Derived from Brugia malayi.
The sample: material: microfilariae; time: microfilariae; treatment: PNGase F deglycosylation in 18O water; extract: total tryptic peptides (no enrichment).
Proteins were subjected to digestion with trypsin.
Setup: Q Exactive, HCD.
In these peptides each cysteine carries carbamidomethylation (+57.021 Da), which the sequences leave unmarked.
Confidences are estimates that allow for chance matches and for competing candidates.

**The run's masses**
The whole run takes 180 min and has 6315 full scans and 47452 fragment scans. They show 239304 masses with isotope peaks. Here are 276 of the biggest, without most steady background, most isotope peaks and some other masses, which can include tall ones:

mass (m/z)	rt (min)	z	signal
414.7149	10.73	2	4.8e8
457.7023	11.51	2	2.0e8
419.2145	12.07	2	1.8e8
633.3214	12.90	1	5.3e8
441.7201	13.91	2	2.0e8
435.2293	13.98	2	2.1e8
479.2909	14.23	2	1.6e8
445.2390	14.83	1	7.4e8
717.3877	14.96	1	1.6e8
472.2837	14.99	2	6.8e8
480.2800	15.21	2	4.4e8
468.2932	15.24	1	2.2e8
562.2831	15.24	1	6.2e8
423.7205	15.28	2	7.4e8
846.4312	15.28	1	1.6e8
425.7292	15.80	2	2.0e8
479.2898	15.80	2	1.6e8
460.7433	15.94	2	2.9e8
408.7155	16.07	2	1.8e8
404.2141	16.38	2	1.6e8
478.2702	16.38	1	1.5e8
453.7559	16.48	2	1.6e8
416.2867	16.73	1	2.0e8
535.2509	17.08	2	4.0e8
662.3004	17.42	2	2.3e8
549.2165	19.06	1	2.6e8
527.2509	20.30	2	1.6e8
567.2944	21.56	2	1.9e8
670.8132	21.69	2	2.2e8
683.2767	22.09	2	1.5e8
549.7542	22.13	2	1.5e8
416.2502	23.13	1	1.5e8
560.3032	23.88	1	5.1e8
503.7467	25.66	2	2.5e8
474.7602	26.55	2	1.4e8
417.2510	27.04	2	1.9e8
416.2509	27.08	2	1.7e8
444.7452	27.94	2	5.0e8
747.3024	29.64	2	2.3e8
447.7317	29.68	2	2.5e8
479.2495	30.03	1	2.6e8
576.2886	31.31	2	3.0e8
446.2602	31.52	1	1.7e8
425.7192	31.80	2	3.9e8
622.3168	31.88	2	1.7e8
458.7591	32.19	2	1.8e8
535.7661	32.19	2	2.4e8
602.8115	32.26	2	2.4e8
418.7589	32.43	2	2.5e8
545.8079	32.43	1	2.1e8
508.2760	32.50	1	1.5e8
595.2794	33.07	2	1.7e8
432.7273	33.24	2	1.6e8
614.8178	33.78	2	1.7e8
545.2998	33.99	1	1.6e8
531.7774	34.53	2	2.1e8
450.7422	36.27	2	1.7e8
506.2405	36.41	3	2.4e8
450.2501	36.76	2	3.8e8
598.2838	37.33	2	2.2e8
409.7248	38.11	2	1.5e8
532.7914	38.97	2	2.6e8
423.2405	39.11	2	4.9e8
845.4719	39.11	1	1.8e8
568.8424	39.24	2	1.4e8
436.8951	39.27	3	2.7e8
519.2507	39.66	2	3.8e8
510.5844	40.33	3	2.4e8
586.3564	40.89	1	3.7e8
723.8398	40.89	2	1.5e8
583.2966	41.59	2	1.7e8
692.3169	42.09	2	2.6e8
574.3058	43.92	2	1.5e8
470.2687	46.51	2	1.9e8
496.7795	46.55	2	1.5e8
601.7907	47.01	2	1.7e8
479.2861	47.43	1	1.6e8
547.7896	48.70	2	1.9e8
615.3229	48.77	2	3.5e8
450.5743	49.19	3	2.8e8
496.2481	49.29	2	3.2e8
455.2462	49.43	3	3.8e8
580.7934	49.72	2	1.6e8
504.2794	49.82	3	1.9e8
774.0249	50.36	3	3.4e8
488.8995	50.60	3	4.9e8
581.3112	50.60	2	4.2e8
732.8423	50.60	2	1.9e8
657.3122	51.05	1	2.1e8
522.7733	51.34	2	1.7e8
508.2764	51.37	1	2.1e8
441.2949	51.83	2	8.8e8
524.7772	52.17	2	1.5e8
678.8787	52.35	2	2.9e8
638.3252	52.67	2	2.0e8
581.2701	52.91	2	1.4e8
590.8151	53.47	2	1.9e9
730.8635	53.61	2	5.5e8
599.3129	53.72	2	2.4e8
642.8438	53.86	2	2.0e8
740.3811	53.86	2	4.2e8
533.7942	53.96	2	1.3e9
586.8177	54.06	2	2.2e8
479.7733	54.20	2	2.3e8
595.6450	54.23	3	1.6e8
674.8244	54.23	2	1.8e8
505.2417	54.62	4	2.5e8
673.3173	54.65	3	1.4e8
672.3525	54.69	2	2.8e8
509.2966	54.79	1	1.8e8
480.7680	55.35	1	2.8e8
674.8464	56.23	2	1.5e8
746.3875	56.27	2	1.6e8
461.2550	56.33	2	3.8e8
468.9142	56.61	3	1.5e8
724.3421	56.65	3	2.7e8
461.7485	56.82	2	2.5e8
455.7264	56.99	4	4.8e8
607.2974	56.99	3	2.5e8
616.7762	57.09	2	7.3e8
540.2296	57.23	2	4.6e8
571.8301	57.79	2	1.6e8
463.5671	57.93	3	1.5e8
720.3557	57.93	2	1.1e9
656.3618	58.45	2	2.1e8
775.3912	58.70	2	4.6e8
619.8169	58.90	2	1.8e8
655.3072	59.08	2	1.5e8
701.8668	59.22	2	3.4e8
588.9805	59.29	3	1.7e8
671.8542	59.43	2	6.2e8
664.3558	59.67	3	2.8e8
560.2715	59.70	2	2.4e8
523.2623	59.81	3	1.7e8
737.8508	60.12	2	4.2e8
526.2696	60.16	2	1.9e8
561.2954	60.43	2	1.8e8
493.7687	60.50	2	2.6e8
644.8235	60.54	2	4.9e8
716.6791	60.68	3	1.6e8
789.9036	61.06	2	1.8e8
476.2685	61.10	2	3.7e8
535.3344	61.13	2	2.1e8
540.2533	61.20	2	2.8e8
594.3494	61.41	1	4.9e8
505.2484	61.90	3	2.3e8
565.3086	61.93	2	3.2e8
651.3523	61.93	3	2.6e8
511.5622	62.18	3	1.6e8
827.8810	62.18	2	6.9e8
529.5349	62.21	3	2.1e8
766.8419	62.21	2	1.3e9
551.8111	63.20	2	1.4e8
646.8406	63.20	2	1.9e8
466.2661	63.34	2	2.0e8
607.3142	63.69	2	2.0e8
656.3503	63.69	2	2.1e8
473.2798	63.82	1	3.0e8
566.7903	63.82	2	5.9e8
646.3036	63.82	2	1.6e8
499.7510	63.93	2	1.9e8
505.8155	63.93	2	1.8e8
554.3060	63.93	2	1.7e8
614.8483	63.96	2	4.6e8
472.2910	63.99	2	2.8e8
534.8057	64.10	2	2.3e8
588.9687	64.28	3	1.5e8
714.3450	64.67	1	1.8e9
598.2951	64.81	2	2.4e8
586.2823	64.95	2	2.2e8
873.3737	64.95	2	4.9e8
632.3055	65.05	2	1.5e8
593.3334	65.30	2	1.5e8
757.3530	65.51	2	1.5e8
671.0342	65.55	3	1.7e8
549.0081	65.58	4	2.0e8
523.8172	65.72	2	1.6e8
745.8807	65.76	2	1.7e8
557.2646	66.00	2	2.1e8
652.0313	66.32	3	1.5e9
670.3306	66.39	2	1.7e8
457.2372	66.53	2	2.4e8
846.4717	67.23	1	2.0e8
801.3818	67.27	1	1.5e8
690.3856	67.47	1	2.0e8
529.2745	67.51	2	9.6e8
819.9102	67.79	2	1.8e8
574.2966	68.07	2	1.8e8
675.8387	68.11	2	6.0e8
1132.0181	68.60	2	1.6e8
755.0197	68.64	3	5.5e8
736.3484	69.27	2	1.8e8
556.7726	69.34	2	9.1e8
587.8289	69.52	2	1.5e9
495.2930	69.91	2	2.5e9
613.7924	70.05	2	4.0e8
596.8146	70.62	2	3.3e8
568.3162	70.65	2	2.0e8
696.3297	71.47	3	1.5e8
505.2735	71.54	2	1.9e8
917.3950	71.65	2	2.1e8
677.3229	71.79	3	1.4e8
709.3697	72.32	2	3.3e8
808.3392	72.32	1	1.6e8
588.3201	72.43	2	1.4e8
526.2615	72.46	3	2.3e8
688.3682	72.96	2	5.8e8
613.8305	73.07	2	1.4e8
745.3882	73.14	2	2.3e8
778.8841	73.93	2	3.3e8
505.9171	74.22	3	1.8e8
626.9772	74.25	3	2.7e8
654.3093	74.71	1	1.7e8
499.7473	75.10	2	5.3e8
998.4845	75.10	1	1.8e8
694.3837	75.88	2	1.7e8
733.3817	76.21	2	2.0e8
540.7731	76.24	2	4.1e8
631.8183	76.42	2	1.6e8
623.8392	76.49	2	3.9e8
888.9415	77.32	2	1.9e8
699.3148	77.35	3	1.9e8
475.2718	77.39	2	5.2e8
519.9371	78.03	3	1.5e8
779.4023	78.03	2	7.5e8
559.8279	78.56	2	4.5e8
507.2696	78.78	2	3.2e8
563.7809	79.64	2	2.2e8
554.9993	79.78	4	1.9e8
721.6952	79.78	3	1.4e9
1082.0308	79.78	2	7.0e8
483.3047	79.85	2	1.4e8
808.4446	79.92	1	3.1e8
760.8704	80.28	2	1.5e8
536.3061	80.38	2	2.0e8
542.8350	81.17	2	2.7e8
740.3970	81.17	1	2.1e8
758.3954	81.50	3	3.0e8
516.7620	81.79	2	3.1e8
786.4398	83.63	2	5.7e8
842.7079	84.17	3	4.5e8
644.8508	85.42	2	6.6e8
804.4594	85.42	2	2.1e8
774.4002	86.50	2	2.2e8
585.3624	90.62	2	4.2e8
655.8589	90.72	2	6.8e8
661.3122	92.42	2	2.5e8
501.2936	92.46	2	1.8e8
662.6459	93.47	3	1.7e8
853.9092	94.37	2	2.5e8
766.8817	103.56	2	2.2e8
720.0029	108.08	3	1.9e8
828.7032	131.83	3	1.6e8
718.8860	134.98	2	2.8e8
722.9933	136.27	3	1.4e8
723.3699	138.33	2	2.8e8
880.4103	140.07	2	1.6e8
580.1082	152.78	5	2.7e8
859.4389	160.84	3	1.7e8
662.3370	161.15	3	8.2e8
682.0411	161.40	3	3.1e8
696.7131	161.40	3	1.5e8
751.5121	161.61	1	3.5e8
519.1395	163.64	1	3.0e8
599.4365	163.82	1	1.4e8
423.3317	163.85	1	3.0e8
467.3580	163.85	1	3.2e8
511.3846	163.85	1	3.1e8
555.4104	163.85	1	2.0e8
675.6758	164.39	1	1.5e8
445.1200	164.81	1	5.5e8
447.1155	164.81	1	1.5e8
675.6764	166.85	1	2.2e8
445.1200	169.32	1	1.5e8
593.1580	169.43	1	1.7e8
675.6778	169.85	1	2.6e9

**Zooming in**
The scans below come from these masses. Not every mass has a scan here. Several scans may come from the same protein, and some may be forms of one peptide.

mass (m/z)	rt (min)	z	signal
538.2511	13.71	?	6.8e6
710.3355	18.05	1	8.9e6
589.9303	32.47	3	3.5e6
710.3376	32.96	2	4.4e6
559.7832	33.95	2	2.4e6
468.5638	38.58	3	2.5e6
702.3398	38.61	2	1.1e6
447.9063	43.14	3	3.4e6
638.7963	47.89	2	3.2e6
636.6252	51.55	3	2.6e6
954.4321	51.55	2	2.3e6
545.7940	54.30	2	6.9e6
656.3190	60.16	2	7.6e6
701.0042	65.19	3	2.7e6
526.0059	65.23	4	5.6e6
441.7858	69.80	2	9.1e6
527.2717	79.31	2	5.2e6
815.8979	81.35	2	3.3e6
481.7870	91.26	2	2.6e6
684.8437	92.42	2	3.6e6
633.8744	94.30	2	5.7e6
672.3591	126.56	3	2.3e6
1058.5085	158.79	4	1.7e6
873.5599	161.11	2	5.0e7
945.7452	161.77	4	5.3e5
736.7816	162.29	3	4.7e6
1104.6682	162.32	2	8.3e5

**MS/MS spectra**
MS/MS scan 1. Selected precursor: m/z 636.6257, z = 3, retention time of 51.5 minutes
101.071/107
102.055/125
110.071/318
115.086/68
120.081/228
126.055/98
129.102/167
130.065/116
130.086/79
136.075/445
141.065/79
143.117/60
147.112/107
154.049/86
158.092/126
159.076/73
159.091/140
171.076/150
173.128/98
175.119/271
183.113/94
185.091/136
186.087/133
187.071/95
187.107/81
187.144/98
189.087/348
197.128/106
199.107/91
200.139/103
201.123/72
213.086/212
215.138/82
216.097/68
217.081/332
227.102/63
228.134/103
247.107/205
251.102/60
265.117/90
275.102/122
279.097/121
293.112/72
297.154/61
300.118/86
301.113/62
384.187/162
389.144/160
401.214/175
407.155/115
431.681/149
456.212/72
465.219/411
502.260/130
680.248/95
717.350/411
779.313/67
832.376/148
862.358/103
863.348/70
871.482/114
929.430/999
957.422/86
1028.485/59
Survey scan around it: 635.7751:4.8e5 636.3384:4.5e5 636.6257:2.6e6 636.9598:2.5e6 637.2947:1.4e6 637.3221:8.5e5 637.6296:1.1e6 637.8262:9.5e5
Best match: SEYDANVTVPDSQTPER, secure
Source protein: Bm3607, isoform b (bma-hrpk-1.2, A0A0K0JB12)
Marked peaks: immonium Q at 101.071, immonium E at 102.055, immonium Y at 136.075, y1-NH3 at 158.092, internal DA-CO at 159.076, internal VT-CO at 173.128, y1 at 175.119, internal VT-H2O at 183.113, internal PD-CO at 185.091, internal AN at 186.087, internal DA at 187.071, a2 at 189.087, internal VP at 197.128, internal TP at 199.107, internal VT at 201.123, internal PD at 213.086, internal SQ at 216.097, b2 at 217.081, internal PE at 227.102, internal YD-CO at 251.102, internal EY-CO at 265.117, internal EY-H2O at 275.102, internal YD at 279.097, internal EY at 293.112, internal PDS at 300.118, internal DAN at 301.113, y3-NH3 at 384.187, y3 at 401.214, y8-H2O²⁺ at 456.212, y8²⁺ at 465.219, y4 at 502.260, b6 at 680.248, y6 at 717.350, b7 at 779.313, y7 at 832.376, b8-H2O at 862.358, y8 at 929.430

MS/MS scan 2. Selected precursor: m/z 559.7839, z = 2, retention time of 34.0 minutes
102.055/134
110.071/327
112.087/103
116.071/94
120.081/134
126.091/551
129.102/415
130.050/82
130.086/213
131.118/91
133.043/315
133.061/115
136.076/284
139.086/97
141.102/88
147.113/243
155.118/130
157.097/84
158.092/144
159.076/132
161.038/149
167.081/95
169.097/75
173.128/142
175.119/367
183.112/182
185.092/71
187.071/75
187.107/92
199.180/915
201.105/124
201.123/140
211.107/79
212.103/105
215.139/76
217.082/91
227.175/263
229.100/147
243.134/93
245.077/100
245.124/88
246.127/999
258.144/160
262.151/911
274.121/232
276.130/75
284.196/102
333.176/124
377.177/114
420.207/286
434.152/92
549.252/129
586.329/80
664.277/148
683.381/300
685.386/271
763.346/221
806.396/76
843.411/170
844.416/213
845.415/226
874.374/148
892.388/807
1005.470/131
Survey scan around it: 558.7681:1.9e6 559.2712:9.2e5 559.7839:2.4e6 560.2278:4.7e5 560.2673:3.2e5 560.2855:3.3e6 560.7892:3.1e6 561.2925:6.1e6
Best match: IIEVDESGEK, secure
Source protein: Bm5308 (Bm5308, A0A0H5S448)
Marked peaks: immonium E at 102.055, y1-H2O at 129.102, y1-NH3 at 130.086, y1 at 147.113, a2 at 199.180, b2 at 227.175, y2-H2O at 258.144, y3 at 333.176, y4 at 420.207, y5 at 549.252, y6 at 664.277, y7 at 763.346, b8 at 843.411, y8-H2O at 874.374, y8 at 892.388, y9 at 1005.470

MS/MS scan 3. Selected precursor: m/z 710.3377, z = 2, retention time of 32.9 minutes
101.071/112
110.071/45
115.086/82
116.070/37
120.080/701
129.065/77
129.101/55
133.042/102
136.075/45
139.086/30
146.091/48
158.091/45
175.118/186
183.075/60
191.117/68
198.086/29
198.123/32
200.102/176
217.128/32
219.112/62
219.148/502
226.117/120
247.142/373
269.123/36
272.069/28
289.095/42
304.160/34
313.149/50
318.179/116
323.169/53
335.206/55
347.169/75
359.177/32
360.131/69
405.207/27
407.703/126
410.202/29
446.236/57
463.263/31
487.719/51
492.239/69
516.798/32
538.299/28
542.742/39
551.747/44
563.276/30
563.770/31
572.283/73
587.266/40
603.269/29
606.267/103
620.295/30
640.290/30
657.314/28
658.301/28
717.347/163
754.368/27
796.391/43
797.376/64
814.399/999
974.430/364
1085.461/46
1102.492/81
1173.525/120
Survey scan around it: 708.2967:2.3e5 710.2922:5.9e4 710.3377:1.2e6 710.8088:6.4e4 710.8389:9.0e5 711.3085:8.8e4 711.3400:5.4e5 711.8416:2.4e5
Best match: VFAQCPPQSTER, secure
Source protein: Bm3607, isoform b (bma-hrpk-1.2, A0A0K0JB12)
Marked peaks: immonium Q at 101.071, immonium F at 120.080, immonium C(cam) at 133.042, y1-NH3 at 158.091, y1 at 175.118, internal FA-CO at 191.117, internal PQ-CO at 198.123, internal AQ at 200.102, internal FA at 219.112, a2 at 219.148, internal PQ at 226.117, b2 at 247.142, internal QC at 289.095, y2 at 304.160, internal PQS at 313.149, b3 at 318.179, internal PPQ at 323.169, internal FAQ at 347.169, y6²⁺ at 359.177, internal AQC at 360.131, y3 at 405.207, y7²⁺ at 407.703, internal PPQS at 410.202, b4 at 446.236, y8²⁺ at 487.719, y4 at 492.239, y9-H2O²⁺ at 542.742, y9²⁺ at 551.747, y10²⁺ at 587.266, y5-NH3 at 603.269, b5 at 606.267, y5 at 620.295, internal PPQSTE at 640.290, y6 at 717.347, y7-H2O at 796.391, y7-NH3 at 797.376, y7 at 814.399, y8 at 974.430, y9-NH3 at 1085.461, y9 at 1102.492, y10 at 1173.525

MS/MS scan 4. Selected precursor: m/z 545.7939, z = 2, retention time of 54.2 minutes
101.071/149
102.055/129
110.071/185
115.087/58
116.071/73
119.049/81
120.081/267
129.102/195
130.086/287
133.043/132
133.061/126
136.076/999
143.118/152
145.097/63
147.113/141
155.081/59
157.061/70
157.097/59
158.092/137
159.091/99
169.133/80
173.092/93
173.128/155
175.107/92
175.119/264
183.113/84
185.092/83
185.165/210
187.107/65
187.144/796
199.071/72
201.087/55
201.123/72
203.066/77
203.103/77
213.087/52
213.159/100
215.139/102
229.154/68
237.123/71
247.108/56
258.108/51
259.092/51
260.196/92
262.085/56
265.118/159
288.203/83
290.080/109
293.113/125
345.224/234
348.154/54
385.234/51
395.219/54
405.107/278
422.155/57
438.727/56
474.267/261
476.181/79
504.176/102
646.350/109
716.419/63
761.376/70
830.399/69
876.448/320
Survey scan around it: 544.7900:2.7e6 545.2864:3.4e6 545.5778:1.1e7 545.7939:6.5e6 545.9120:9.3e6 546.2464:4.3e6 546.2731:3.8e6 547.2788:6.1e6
Best match: TLCEDVIIK, secure
Source protein: Exportin-2 (bma-xpo-2, A0A0J9XM89)
Marked peaks: immonium E at 102.055, y1-H2O at 129.102, y1-NH3 at 130.086, immonium C(cam) at 133.043, y1 at 147.113, a2 at 187.144, b2 at 215.139, y2 at 260.196, internal CED at 405.107, y7²⁺ at 438.727, internal CEDV at 504.176, y6 at 716.419, y7 at 876.448
Looks chimeric with: TTYEEYSDTAEGLR [z=3] - y1 at 175.119, b2 at 203.103, y2 at 288.203, y3 at 345.224, y4 at 474.267, y6 at 646.350, y7 at 761.376

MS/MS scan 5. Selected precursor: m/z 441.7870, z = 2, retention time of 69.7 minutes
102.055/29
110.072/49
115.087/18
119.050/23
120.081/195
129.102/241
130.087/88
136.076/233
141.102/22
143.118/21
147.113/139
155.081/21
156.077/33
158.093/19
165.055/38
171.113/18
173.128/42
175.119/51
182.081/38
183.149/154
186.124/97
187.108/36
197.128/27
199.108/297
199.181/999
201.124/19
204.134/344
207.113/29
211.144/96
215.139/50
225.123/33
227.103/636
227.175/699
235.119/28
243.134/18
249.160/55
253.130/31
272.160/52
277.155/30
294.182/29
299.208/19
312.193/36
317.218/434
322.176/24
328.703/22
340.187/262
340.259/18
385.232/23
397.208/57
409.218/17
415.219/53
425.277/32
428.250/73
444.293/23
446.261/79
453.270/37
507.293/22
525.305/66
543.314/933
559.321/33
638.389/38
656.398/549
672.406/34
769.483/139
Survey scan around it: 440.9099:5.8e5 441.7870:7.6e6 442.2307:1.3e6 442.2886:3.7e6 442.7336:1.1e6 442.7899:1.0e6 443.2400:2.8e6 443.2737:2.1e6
Best match: ILIPELGK, secure
Source protein: Exportin-2 (bma-xpo-2, A0A0J9XM89)
Marked peaks: immonium E at 102.055, y1-H2O at 129.102, y1-NH3 at 130.087, internal LG-CO at 143.118, y1 at 147.113, internal LG at 171.113, internal IP-CO at 183.149, y2-H2O at 186.124, y2-NH3 at 187.108, internal PE-CO at 199.108, a2 at 199.181, y2 at 204.134, internal IP at 211.144, internal EL-CO at 215.139, internal EL-H2O at 225.123, internal PE at 227.103, b2 at 227.175, internal EL at 243.134, y5²⁺ at 272.160, y3-H2O at 299.208, y3 at 317.218, internal IPE-H2O at 322.176, y6²⁺ at 328.703, internal IPE at 340.187, b3 at 340.259, internal PELG at 397.208, y4-H2O at 428.250, y4 at 446.261, internal LIPE at 453.270, y5-H2O at 525.305, y5 at 543.314, y6-H2O at 638.389, y6 at 656.398, y7 at 769.483

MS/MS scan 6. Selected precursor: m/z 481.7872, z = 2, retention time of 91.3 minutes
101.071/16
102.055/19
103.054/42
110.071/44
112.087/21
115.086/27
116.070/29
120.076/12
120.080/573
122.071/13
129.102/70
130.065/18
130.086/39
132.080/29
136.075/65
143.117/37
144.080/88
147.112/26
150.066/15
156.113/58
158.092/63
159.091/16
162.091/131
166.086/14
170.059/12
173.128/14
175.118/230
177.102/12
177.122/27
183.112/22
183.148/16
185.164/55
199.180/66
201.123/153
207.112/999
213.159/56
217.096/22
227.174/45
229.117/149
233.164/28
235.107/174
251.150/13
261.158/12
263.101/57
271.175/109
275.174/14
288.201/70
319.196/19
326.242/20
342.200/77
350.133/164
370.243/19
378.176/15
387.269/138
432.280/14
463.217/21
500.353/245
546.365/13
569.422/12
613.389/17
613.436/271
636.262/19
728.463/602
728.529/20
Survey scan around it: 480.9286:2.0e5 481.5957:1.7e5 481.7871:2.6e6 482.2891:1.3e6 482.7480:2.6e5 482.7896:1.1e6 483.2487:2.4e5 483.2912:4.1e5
Best match: SFDLLVLR, secure
Source protein: THO complex subunit 2 (Bma-thoc-2, A0A4E9F0V7)
Marked peaks: immonium R-NH3 at 112.087, immonium F at 120.080, y1-NH3 at 158.092, y1 at 175.118, internal LV-CO at 185.164, internal LL-CO at 199.180, internal DL-CO at 201.123, a2 at 207.112, internal LV at 213.159, b2-H2O at 217.096, internal LL at 227.174, internal DL at 229.117, b2 at 235.107, internal FD at 263.101, y2-NH3 at 271.175, y2 at 288.201, internal LLV at 326.242, internal DLL at 342.200, b3 at 350.133, y3-NH3 at 370.243, y3 at 387.269, b4 at 463.217, y4 at 500.353, y5 at 613.436, y6 at 728.463

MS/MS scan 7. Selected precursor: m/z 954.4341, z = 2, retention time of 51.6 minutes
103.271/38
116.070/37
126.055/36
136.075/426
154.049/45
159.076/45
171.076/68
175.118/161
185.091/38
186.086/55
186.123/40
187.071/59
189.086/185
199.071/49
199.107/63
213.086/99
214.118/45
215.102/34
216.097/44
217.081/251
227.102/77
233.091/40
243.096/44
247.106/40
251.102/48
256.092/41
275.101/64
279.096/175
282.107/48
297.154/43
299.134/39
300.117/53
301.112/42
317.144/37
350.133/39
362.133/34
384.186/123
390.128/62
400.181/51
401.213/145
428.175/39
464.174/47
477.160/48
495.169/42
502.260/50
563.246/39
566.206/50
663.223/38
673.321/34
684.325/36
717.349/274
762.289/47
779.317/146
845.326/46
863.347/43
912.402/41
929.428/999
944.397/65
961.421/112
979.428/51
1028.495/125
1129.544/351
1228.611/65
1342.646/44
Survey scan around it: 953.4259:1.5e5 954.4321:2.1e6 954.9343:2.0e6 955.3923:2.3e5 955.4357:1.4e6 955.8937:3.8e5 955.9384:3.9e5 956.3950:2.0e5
The same neutral mass as scan 1, in a different charge state and at about the same time. Shared peaks include scan 1's b2, b7, y1, y3, y4, y6 and y8.
Best match: SEYDANVTVPDSQTPER, secure
Source protein: Bm3607, isoform b (bma-hrpk-1.2, A0A0K0JB12)
Marked peaks: immonium Y at 136.075, internal DA-CO at 159.076, y1 at 175.118, internal PD-CO at 185.091, internal AN at 186.086, internal NV-CO at 186.123, internal DA at 187.071, a2 at 189.086, b2-H2O at 199.071, internal TP at 199.107, internal PD at 213.086, internal NV at 214.118, internal SQ at 216.097, b2 at 217.081, internal PE at 227.102, internal YD-CO at 251.102, internal YD at 279.096, internal PDS-H2O at 282.107, internal SQT-H2O at 299.134, internal PDS at 300.117, internal DAN at 301.112, internal SQT at 317.144, internal YDA at 350.133, b3-H2O at 362.133, y3-NH3 at 384.186, internal DANV at 400.181, y3 at 401.213, internal PDSQ at 428.175, internal YDAN at 464.174, b4-H2O at 477.160, b4 at 495.169, y4 at 502.260, b5 at 566.206, b6-NH3 at 663.223, y6 at 717.349, b7-NH3 at 762.289, b7 at 779.317, y8-NH3 at 912.402, y8 at 929.428, b9-H2O at 961.421, b9 at 979.428, y9 at 1028.495, y10 at 1129.544, y11 at 1228.611, y12 at 1342.646

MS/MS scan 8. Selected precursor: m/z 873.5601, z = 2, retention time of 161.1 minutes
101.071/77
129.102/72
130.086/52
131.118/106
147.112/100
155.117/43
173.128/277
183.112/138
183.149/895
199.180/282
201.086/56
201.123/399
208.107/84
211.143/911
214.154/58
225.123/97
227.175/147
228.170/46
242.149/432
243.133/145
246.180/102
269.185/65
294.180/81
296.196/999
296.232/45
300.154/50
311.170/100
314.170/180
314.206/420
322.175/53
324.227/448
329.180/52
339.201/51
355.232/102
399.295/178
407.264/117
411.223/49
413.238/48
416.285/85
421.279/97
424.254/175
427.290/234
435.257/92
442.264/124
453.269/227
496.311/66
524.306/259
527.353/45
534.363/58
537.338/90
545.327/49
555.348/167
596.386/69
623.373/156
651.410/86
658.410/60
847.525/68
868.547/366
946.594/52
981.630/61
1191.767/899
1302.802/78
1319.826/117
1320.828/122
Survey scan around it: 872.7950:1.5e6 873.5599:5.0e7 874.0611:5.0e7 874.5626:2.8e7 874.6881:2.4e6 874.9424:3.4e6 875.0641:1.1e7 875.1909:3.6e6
Best match: unassigned

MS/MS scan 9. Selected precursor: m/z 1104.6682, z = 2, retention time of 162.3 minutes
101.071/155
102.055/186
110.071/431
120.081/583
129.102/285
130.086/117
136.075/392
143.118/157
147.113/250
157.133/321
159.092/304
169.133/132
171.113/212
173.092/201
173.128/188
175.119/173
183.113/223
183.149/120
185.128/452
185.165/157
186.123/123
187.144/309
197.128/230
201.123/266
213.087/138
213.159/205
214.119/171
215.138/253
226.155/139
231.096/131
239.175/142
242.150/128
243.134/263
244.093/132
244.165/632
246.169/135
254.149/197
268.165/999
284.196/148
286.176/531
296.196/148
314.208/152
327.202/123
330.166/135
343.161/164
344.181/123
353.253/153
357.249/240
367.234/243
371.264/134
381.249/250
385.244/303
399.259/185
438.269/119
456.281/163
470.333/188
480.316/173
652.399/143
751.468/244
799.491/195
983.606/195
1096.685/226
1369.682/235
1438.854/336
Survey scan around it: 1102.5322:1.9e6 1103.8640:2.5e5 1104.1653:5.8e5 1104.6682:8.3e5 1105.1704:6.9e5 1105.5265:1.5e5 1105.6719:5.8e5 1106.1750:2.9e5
Best match: IATIVATVENVLAIVTEIIPK selected as M+1, secure
Source protein: Bm3607, isoform b (bma-hrpk-1.2, A0A0K0JB12)
Marked peaks: immonium E at 102.055, y1-H2O at 129.102, y1-NH3 at 130.086, y1 at 147.113, a2 at 157.133, b2 at 185.128, y2-H2O at 226.155, y2 at 244.165, b3-H2O at 268.165, internal IVA at 284.196, b3 at 286.176, internal TIV-H2O at 296.196, internal TIV at 314.208, internal NVL at 327.202, internal TVE at 330.166, internal VEN at 343.161, internal TEI at 344.181, y3 at 357.249, a4 at 371.264, b4-H2O at 381.249, internal ATIV at 385.244, b4 at 399.259, y4 at 470.333, b5-H2O at 480.316, b7-H2O at 652.399, b8-H2O at 751.468, y7 at 799.491, y9 at 983.606, y10 at 1096.685, y13 at 1438.854

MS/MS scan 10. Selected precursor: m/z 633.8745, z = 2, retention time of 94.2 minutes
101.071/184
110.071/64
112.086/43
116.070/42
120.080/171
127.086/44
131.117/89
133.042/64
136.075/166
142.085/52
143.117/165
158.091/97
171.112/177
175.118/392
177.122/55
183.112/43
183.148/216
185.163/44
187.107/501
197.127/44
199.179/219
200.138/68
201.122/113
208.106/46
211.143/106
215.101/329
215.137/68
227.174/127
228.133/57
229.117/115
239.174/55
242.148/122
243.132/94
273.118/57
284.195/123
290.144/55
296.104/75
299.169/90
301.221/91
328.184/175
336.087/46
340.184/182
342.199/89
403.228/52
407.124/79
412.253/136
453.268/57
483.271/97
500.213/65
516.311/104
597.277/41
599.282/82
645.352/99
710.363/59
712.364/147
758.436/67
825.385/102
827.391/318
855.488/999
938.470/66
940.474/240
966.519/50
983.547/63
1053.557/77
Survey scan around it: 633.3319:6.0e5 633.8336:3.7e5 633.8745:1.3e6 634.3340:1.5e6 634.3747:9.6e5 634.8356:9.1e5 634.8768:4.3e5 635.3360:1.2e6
Best match: LGLQPIELLDR, secure
Source protein: BMA-SNF-1, isoform a (bma-snf-1, A0A0K0JLY7)
Marked peaks: immonium Q at 101.071, immonium R-NH3 at 112.086, a2 at 143.117, y1-NH3 at 158.091, b2 at 171.112, y1 at 175.118, y2-NH3 at 273.118, b3 at 284.195, y2 at 290.144, internal GLQ at 299.169, internal PIE at 340.184, internal LLD at 342.199, y3 at 403.228, b4 at 412.253, internal PIEL at 453.268, y8-H2O²⁺ at 483.271, y4 at 516.311, y5 at 645.352, y6 at 758.436, y7 at 855.488, y8-NH3 at 966.519, y8 at 983.547

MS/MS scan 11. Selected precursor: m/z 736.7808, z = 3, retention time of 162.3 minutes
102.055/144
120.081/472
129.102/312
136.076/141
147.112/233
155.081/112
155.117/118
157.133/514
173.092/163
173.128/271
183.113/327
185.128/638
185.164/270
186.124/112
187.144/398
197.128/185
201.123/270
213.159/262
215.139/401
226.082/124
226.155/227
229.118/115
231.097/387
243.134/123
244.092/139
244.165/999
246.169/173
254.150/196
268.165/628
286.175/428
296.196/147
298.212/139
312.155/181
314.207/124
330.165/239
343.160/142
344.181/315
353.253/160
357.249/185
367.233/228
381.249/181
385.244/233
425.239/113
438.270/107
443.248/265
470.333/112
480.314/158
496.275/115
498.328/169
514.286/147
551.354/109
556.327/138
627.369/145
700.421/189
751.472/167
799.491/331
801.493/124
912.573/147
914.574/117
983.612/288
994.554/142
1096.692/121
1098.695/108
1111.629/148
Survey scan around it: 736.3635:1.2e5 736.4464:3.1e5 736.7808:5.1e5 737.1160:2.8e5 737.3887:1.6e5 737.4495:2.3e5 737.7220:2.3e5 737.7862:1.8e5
Best match: IATIVATVENVLAIVTEIIPK selected as M+1, secure
Source protein: Bm3607, isoform b (bma-hrpk-1.2, A0A0K0JB12)
Marked peaks: immonium E at 102.055, y1-H2O at 129.102, y1 at 147.112, internal AT-H2O at 155.081, a2 at 157.133, internal AT at 173.092, internal TV-CO at 173.128, internal TV-H2O at 183.113, b2 at 185.128, internal IV-CO at 185.164, internal TI-CO at 187.144, internal TI-H2O at 197.128, internal TV at 201.123, internal IV at 213.159, internal TI at 215.139, internal EN-H2O at 226.082, y2-H2O at 226.155, internal VE at 229.118, internal TE at 231.097, internal EI at 243.134, internal EN at 244.092, y2 at 244.165, b3-H2O at 268.165, b3 at 286.175, internal TIV-H2O at 296.196, internal LAI at 298.212, internal TVE-H2O at 312.155, internal TIV at 314.207, internal TVE at 330.165, internal VEN at 343.160, internal TEI at 344.181, y3 at 357.249, b4-H2O at 381.249, internal ATIV at 385.244, internal IVTE at 443.248, y4 at 470.333, b5-H2O at 480.314, b5 at 498.328, b6-H2O at 551.354, y6 at 700.421, b8-H2O at 751.472, y7 at 799.491, y8 at 912.573, y9 at 983.612, b10-H2O at 994.554, y10 at 1096.692, b11 at 1111.629

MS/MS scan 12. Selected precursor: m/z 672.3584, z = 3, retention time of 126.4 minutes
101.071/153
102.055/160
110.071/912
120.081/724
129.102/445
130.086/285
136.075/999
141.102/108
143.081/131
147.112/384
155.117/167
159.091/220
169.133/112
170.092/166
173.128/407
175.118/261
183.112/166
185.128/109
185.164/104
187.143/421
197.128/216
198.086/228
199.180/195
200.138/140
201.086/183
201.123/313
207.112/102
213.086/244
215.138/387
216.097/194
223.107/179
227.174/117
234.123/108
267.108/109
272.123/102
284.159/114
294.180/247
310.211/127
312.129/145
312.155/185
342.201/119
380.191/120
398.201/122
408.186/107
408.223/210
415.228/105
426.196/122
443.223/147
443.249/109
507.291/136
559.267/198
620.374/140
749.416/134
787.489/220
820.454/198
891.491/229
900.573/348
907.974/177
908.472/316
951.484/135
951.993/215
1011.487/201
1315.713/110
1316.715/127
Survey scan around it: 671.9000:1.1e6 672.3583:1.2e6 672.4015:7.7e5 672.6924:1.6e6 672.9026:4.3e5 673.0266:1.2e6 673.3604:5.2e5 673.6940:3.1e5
Best match: LSYAQHPDVIAAEIVNFK, secure
Source protein: Exportin-2 (bma-xpo-2, A0A0J9XM89)
Marked peaks: immonium Q at 101.071, immonium E at 102.055, immonium H at 110.071, immonium F at 120.081, y1-H2O at 129.102, y1-NH3 at 130.086, immonium Y at 136.075, internal AA at 143.081, y1 at 147.112, a2 at 173.128, b2-H2O at 183.112, internal IA at 185.128, internal AE at 201.086, b2 at 201.123, internal PD at 213.086, internal AAE at 272.123, y2 at 294.180, internal PDV at 312.155, internal EIV at 342.201, y3 at 408.223, y4 at 507.291, y5 at 620.374, y6 at 749.416, y7 at 820.454, y8 at 891.491, y16²⁺ at 907.974, y16²⁺ iso1 at 908.472, y17²⁺ at 951.484, y17²⁺ iso1 at 951.993, b9 at 1011.487, y12 at 1315.713, y12 iso1 at 1316.715
Looks chimeric with: GGTNIITLLDVVK [z=2] - b3 at 216.097, b5 at 443.223, y7 at 787.489, y8 at 900.573

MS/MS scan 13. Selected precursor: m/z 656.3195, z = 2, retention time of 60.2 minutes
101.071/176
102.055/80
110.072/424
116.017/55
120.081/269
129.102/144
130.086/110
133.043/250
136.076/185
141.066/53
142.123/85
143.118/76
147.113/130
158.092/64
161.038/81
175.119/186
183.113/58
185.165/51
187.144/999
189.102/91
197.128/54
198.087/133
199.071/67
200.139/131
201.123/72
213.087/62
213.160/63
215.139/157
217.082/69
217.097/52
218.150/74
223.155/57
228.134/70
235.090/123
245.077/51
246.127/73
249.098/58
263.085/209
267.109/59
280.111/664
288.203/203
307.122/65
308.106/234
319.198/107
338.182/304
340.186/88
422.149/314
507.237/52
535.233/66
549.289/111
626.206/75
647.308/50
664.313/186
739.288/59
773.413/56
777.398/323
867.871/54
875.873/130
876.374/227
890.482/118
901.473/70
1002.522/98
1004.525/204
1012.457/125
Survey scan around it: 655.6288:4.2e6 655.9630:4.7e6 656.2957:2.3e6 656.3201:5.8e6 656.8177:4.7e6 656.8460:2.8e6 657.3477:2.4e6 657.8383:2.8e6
Best match: CFNIIDTETAK, probable
Source protein: Exportin-2 (bma-xpo-2, A0A0J9XM89)
Marked peaks: immonium E at 102.055, immonium F at 120.081, y1-H2O at 129.102, y1-NH3 at 130.086, a1 at 133.043, y1 at 147.113, y2-H2O at 200.139, y2-NH3 at 201.123, y2 at 218.150, a2 at 280.111, b2 at 308.106, y3 at 319.198, b3 at 422.149, a4 at 507.237, b4 at 535.233, y5 at 549.289, p-H2O²⁺ at 647.308, y6 at 664.313, y7 at 777.398, y8 at 890.482, y9 at 1004.525

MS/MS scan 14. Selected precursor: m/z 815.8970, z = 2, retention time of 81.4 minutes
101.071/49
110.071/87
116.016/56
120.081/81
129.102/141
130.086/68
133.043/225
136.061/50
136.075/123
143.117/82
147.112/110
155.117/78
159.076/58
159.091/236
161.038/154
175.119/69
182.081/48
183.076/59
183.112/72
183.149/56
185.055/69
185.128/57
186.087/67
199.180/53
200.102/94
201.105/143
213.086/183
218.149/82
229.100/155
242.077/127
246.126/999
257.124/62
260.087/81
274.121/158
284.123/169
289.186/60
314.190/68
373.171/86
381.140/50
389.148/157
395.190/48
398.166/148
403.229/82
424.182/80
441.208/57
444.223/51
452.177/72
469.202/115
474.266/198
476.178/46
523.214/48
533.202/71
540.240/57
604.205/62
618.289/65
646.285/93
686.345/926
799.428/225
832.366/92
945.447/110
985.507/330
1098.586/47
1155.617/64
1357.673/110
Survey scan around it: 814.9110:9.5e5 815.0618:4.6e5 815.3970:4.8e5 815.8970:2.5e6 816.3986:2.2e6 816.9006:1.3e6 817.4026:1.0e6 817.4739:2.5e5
Best match: CIDSGLWIPDANAAK, secure
Source protein: Hsp90 chaperone protein kinase-targeting subunit (Bma-cdc-37, A0A0I9N9Q3)
Marked peaks: y1-H2O at 129.102, y1-NH3 at 130.086, a1 at 133.043, y1 at 147.112, immonium W at 159.091, internal AN at 186.087, internal PD at 213.086, y2 at 218.149, internal DSG-H2O at 242.077, a2 at 246.126, internal ANA at 257.124, internal DSG at 260.087, b2 at 274.121, internal PDA at 284.123, y3 at 289.186, internal IDSG at 373.171, b3 at 389.148, internal PDAN at 398.166, y4 at 403.229, internal SGLW at 444.223, internal PDANA at 469.202, y5 at 474.266, b4 at 476.178, b5 at 533.202, internal PDANAA at 540.240, a6 at 618.289, b6 at 646.285, y7 at 686.345, y8 at 799.428, b7 at 832.366, b8 at 945.447, y9 at 985.507, y10 at 1098.586, y11 at 1155.617, y13 at 1357.673

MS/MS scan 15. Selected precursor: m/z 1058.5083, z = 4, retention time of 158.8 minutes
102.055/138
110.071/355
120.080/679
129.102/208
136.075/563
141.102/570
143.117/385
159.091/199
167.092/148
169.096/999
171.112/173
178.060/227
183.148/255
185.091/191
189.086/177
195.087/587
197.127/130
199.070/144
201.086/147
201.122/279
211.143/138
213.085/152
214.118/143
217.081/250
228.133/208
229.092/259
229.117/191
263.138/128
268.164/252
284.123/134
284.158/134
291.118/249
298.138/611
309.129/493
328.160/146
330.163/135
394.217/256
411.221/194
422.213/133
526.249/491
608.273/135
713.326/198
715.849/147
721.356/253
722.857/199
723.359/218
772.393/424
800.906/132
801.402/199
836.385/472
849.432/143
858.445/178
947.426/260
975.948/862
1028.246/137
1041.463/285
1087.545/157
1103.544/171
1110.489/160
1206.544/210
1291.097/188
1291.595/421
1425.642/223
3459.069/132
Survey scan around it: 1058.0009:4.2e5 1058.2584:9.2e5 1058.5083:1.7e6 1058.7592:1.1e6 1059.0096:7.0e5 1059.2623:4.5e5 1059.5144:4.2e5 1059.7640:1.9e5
Best match: no confident match

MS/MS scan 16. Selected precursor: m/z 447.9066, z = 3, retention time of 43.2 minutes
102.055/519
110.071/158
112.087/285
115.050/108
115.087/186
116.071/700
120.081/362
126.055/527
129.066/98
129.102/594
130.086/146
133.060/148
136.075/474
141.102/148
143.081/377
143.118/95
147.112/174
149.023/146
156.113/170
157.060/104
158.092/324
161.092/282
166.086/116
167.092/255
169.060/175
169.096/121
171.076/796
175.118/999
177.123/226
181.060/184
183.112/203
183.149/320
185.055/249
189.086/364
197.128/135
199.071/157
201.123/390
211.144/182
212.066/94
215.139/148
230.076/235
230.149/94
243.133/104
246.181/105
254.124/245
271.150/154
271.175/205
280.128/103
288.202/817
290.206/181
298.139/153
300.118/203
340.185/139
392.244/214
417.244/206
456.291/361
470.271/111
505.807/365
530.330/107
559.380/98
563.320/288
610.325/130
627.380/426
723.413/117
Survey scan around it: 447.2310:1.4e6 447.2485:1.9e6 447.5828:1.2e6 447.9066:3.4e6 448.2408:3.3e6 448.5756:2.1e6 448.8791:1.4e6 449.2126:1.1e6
Best match: ESDLNRPIELR, probable
Source protein: Bm3607, isoform b (bma-hrpk-1.2, A0A0K0JB12)
Marked peaks: a1 at 102.055, immonium R-NH3 at 112.087, y1-NH3 at 158.092, y1 at 175.118, a2 at 189.086, b2-H2O at 199.071, y2-NH3 at 271.175, y2 at 288.202, internal PIE at 340.185, y6²⁺ at 392.244, y3 at 417.244, y8²⁺ at 505.807, y4 at 530.330, y9²⁺ at 563.320, y5 at 627.380

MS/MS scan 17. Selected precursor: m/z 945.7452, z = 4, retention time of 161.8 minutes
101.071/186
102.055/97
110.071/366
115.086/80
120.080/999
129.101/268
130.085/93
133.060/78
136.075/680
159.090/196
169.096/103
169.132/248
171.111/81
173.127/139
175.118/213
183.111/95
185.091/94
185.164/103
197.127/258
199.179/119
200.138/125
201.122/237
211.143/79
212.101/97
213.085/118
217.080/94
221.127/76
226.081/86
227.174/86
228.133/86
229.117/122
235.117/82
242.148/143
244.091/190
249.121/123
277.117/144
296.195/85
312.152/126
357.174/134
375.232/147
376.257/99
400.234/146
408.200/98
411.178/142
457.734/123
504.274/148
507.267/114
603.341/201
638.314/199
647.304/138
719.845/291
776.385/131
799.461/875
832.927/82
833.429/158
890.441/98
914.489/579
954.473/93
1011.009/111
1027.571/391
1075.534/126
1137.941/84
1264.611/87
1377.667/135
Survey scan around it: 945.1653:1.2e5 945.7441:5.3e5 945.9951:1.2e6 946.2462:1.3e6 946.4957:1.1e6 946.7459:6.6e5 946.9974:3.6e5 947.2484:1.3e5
Best match: LCHVHPAVVFDYILDQIQTFENLIDPVVESIR, secure
Source protein: THO complex subunit 2 (Bma-thoc-2, A0A4E9F0V7)
Marked peaks: immonium Q at 101.071, immonium E at 102.055, immonium H at 110.071, immonium F at 120.080, immonium Y at 136.075, internal PA at 169.096, internal PV-CO at 169.132, internal AV at 171.111, internal SI-CO at 173.127, y1 at 175.118, internal SI-H2O at 183.111, internal DP-CO at 185.091, internal PV at 197.127, internal IL-CO at 199.179, internal NL-CO at 200.138, internal SI at 201.122, internal DP at 213.085, internal ES at 217.080, internal TF-CO at 221.127, internal IL at 227.174, internal NL at 228.133, internal LD at 229.117, internal HP at 235.117, internal QI at 242.148, internal DQ at 244.091, internal TF at 249.121, internal FE at 277.117, internal PVV at 296.195, internal DPV at 312.152, internal LDQ at 357.174, y3 at 375.232, y7²⁺ at 400.234, b7²⁺ at 408.200, b3 at 411.178, b8²⁺ at 457.734, y4 at 504.274, b9²⁺ at 507.267, y5 at 603.341, b11²⁺ at 638.314, b5 at 647.304, b12²⁺ at 719.845, b13²⁺ at 776.385, y7 at 799.461, b14²⁺ at 832.927, b14²⁺ iso1 at 833.429, b15²⁺ at 890.441, y8 at 914.489, b16²⁺ at 954.473, b17²⁺ at 1011.009, y9 at 1027.571

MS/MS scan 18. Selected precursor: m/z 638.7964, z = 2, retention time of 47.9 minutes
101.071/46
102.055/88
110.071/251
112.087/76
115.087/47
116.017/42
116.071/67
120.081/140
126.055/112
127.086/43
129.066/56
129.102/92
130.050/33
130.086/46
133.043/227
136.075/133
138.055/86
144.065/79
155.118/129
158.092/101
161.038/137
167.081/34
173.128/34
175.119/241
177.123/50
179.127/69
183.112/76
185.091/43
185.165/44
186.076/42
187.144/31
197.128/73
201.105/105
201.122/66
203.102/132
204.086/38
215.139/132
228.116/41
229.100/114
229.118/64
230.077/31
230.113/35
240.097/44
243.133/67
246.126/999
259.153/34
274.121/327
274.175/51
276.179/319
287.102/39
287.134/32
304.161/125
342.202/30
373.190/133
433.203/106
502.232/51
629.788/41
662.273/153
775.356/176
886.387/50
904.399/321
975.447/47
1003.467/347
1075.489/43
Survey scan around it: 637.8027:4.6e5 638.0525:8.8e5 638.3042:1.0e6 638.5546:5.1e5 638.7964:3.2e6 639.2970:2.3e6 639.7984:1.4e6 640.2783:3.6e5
Best match: CLVEINDEER, secure
Source protein: Exportin-2 (bma-xpo-2, A0A0J9XM89)
Marked peaks: immonium E at 102.055, immonium R-NH3 at 112.087, a1 at 133.043, y1-NH3 at 158.092, y1 at 175.119, internal VE-CO at 201.122, internal EI-CO at 215.139, internal VE at 229.118, internal ND at 230.077, internal EI at 243.133, a2 at 246.126, b2 at 274.121, y2-NH3 at 287.134, y2 at 304.161, internal LVE at 342.202, b3 at 373.190, y3 at 433.203, b4 at 502.232, p-H2O²⁺ at 629.788, y5 at 662.273, y6 at 775.356, y7-H2O at 886.387, y7 at 904.399, y8 at 1003.467

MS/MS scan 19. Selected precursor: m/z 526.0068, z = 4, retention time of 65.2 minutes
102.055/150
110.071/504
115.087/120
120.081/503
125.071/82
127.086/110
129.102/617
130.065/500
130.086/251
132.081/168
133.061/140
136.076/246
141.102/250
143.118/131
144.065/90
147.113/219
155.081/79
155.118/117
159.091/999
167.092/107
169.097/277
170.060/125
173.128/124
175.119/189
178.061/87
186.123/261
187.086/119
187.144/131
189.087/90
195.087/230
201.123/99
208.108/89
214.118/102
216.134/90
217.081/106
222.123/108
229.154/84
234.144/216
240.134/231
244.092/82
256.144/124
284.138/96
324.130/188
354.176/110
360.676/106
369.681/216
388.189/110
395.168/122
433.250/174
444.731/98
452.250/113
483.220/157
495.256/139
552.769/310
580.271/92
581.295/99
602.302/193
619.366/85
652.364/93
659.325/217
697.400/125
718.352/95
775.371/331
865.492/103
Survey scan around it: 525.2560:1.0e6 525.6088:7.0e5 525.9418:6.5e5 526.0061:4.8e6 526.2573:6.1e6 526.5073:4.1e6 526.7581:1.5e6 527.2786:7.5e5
Best match: EKNEPWNVDTIGHEAFSK, secure
Source protein: Hsp90 chaperone protein kinase-targeting subunit (Bma-cdc-37, A0A0I9N9Q3)
Marked peaks: a1 at 102.055, immonium H at 110.071, immonium F at 120.081, y1-H2O at 129.102, y1-NH3 at 130.086, y1 at 147.113, immonium W at 159.091, internal GH-CO at 167.092, internal NV-CO at 186.123, internal DT-CO at 189.087, internal GH at 195.087, internal NV at 214.118, y2-H2O at 216.134, internal DT at 217.081, y2 at 234.144, b2-H2O at 240.134, internal NE at 244.092, internal PW-CO at 256.144, internal PW at 284.138, internal GHE at 324.130, b3-H2O at 354.176, y7²⁺ at 388.189, internal GHEA at 395.168, y8²⁺ at 444.731, y4 at 452.250, b4-H2O at 483.220, y9²⁺ at 495.256, y10²⁺ at 552.769, b5-H2O at 580.271, y5 at 581.295, y11²⁺ at 602.302, y12²⁺ at 659.325, y6 at 718.352, y7 at 775.371

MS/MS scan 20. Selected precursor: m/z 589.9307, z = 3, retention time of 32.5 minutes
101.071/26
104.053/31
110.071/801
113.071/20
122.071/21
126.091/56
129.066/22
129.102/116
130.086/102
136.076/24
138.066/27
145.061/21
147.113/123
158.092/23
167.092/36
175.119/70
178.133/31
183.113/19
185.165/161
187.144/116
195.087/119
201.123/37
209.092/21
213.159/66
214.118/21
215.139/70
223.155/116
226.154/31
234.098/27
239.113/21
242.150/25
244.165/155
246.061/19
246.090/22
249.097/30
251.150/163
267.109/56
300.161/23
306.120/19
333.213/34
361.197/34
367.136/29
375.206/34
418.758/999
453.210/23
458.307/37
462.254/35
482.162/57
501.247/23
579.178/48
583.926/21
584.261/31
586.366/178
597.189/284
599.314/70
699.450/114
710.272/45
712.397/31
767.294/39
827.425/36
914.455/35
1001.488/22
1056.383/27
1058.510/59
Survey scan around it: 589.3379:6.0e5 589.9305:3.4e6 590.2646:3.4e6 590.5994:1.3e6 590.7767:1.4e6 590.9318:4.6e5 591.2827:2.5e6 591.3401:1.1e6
Best match: HGGDDDLGSSDIHESVK, secure
Source protein: Bm3607, isoform b (bma-hrpk-1.2, A0A0K0JB12)
Marked peaks: immonium H at 110.071, y1-H2O at 129.102, y1-NH3 at 130.086, internal GS at 145.061, y1 at 147.113, a2 at 167.092, b2 at 195.087, internal IH-CO at 223.155, b3-H2O at 234.098, internal HE-CO at 239.113, internal HE-H2O at 249.097, internal IH at 251.150, internal HE at 267.109, y5²⁺ at 300.161, y3 at 333.213, b4 at 367.136, internal SDIH at 453.210, y4 at 462.254, b5 at 482.162, y9²⁺ at 501.247, b6-H2O at 579.178, p-H2O³⁺ at 583.926, p-H2O³⁺ iso1 at 584.261, b6 at 597.189, y5 at 599.314, b7 at 710.272, y6 at 712.397, b8 at 767.294, y7 at 827.425, y8 at 914.455, y9 at 1001.488, b11 at 1056.383, y10 at 1058.510

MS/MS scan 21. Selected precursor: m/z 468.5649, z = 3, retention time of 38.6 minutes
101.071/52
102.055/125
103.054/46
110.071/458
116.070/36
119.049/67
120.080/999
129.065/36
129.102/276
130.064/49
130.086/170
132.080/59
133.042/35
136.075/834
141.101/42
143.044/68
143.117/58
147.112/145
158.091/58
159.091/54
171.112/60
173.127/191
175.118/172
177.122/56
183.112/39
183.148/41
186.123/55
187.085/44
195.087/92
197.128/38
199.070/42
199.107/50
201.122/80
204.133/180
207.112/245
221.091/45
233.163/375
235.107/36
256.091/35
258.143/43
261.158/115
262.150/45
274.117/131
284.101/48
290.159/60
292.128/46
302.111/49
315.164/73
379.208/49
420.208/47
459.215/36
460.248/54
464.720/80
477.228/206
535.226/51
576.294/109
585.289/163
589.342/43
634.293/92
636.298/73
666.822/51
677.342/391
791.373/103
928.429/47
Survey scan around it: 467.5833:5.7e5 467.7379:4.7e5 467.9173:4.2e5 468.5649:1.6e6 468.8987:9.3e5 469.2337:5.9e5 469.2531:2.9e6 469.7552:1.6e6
Best match: AYGAIHGLEESEK, secure
Source protein: Hsp90 chaperone protein kinase-targeting subunit (Bma-cdc-37, A0A0I9N9Q3)
Marked peaks: immonium E at 102.055, immonium H at 110.071, y1-H2O at 129.102, y1-NH3 at 130.086, immonium Y at 136.075, y1 at 147.112, a2 at 207.112, b2 at 235.107, y2-H2O at 258.143, b3-H2O at 274.117, b3 at 292.128, internal GAIH at 379.208, y8²⁺ at 464.720, y11²⁺ at 585.289, y12²⁺ at 666.822, y7 at 791.373, y8 at 928.429

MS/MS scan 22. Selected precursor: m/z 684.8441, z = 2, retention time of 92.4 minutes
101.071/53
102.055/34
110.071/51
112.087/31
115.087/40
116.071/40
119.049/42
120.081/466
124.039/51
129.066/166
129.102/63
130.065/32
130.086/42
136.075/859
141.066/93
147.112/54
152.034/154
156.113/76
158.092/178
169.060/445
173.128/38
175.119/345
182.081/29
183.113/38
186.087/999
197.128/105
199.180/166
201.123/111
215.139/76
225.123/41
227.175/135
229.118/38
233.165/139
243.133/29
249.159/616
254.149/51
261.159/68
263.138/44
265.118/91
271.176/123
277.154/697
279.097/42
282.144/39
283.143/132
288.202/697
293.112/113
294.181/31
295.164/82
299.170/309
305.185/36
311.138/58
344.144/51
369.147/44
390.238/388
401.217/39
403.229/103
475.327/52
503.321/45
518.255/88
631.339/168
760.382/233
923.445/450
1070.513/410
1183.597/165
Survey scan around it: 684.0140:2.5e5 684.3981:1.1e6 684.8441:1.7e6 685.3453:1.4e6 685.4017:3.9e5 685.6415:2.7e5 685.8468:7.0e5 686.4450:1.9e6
Best match: GQLFYELDDLR, secure
Source protein: Bm7074 (Bm7074, A0A0H5S9T2)
Marked peaks: immonium Q at 101.071, immonium E at 102.055, immonium R-NH3 at 112.087, immonium F at 120.081, immonium Y at 136.075, a2 at 158.092, b2-NH3 at 169.060, y1 at 175.119, b2 at 186.087, internal LD-CO at 201.123, internal EL-CO at 215.139, internal EL-H2O at 225.123, internal LD at 229.118, internal LF-CO at 233.165, internal EL at 243.133, internal LF at 261.159, internal YE-CO at 265.118, a3 at 271.176, b3-NH3 at 282.144, internal FY-CO at 283.143, y2 at 288.202, internal YE at 293.112, b3 at 299.170, internal FY at 311.138, internal LDD at 344.144, y3 at 403.229, y4 at 518.255, y5 at 631.339, y6 at 760.382, y7 at 923.445, y8 at 1070.513, y9 at 1183.597

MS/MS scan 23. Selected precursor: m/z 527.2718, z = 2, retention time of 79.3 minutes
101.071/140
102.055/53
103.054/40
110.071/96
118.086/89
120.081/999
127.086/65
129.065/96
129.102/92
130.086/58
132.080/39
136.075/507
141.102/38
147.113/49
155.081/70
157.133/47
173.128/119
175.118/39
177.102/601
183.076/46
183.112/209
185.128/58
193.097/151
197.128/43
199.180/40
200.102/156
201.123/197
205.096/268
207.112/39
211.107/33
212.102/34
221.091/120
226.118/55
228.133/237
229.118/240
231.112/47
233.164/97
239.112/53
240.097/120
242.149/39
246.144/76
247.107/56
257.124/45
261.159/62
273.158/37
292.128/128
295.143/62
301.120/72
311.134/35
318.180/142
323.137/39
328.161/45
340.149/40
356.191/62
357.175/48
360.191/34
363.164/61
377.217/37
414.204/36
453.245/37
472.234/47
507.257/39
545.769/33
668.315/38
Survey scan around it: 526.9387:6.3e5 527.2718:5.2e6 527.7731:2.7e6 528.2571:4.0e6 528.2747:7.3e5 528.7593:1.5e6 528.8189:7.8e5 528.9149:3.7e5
Best match: GFLAGYAQQV, probable
Source protein: Exportin-2 (bma-xpo-2, A0A0J9XM89)
Marked peaks: immonium Q at 101.071, y1 at 118.086, immonium F at 120.081, internal AG at 129.065, immonium Y at 136.075, internal LA-CO at 157.133, a2 at 177.102, internal LA at 185.128, internal GY-CO at 193.097, internal AQ at 200.102, b2 at 205.096, internal GY at 221.091, y2-H2O at 228.133, y2-NH3 at 229.118, internal FL-CO at 233.164, internal LAG at 242.149, y2 at 246.144, internal QQ at 257.124, internal FL at 261.159, internal AGY at 292.128, b3 at 318.180, internal AQQ at 328.161, y3-H2O at 356.191, y3-NH3 at 357.175, internal YAQ at 363.164

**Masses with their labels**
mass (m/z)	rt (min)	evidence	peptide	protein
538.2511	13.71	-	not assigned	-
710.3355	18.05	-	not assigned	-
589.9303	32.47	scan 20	HGGDDDLGSSDIHESVK	bma-hrpk-1.2
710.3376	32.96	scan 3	VFAQCPPQSTER	bma-hrpk-1.2
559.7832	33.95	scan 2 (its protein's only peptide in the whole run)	IIEVDESGEK	Bm5308 (A0A0H5S448) (rests on one peptide)
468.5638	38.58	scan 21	AYGAIHGLEESEK	Bma-cdc-37
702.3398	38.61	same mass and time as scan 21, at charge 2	AYGAIHGLEESEK	Bma-cdc-37
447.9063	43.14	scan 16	ESDLNRPIELR	bma-hrpk-1.2
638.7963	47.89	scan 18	CLVEINDEER	bma-xpo-2
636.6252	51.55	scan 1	SEYDANVTVPDSQTPER	bma-hrpk-1.2
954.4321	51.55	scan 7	SEYDANVTVPDSQTPER	bma-hrpk-1.2
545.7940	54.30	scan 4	TLCEDVIIK	bma-xpo-2
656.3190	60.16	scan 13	CFNIIDTETAK	bma-xpo-2
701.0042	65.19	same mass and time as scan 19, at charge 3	EKNEPWNVDTIGHEAFSK	Bma-cdc-37
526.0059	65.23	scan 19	EKNEPWNVDTIGHEAFSK	Bma-cdc-37
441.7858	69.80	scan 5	ILIPELGK	bma-xpo-2
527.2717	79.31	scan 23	GFLAGYAQQV	bma-xpo-2
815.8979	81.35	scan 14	CIDSGLWIPDANAAK	Bma-cdc-37
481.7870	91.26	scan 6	SFDLLVLR	Bma-thoc-2
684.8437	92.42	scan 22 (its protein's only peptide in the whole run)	GQLFYELDDLR	Bm7074 (A0A0H5S9T2) (rests on one peptide)
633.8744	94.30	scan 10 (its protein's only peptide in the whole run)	LGLQPIELLDR	bma-snf-1 (rests on one peptide)
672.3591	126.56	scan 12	LSYAQHPDVIAAEIVNFK	bma-xpo-2
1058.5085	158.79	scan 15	not assigned	-
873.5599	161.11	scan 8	not assigned	-
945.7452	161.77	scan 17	LCHVHPAVVFDYILDQIQTFENLIDPVVESIR	Bma-thoc-2
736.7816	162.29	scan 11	IATIVATVENVLAIVTEIIPK selected as M+1	bma-hrpk-1.2
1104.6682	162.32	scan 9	IATIVATVENVLAIVTEIIPK selected as M+1	bma-hrpk-1.2

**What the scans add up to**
- Scans 1, 3, 7, 9, 11, 16 and 20: 5 peptides of Bm3607, isoform b (bma-hrpk-1.2, A0A0K0JB12). These scans cover residues 4-20, 66-103, 113-123 and 155-166 of its 345 residues.
- Scans 4, 5, 12, 13, 18 and 23: 6 peptides of Exportin-2 (bma-xpo-2, A0A0J9XM89). These scans cover residues 77-86, 357-365, 595-605, 841-848, 927-944 and 972-981 of its 981 residues.
- Scans 6 and 17: 2 peptides of THO complex subunit 2 (Bma-thoc-2, A0A4E9F0V7). These scans cover residues 563-594 and 665-672 of its 1459 residues.
- Scans 14, 19 and 21: 3 peptides of Hsp90 chaperone protein kinase-targeting subunit (Bma-cdc-37, A0A0I9N9Q3). These scans cover residues 135-152, 190-202 and 369-383 of its 390 residues.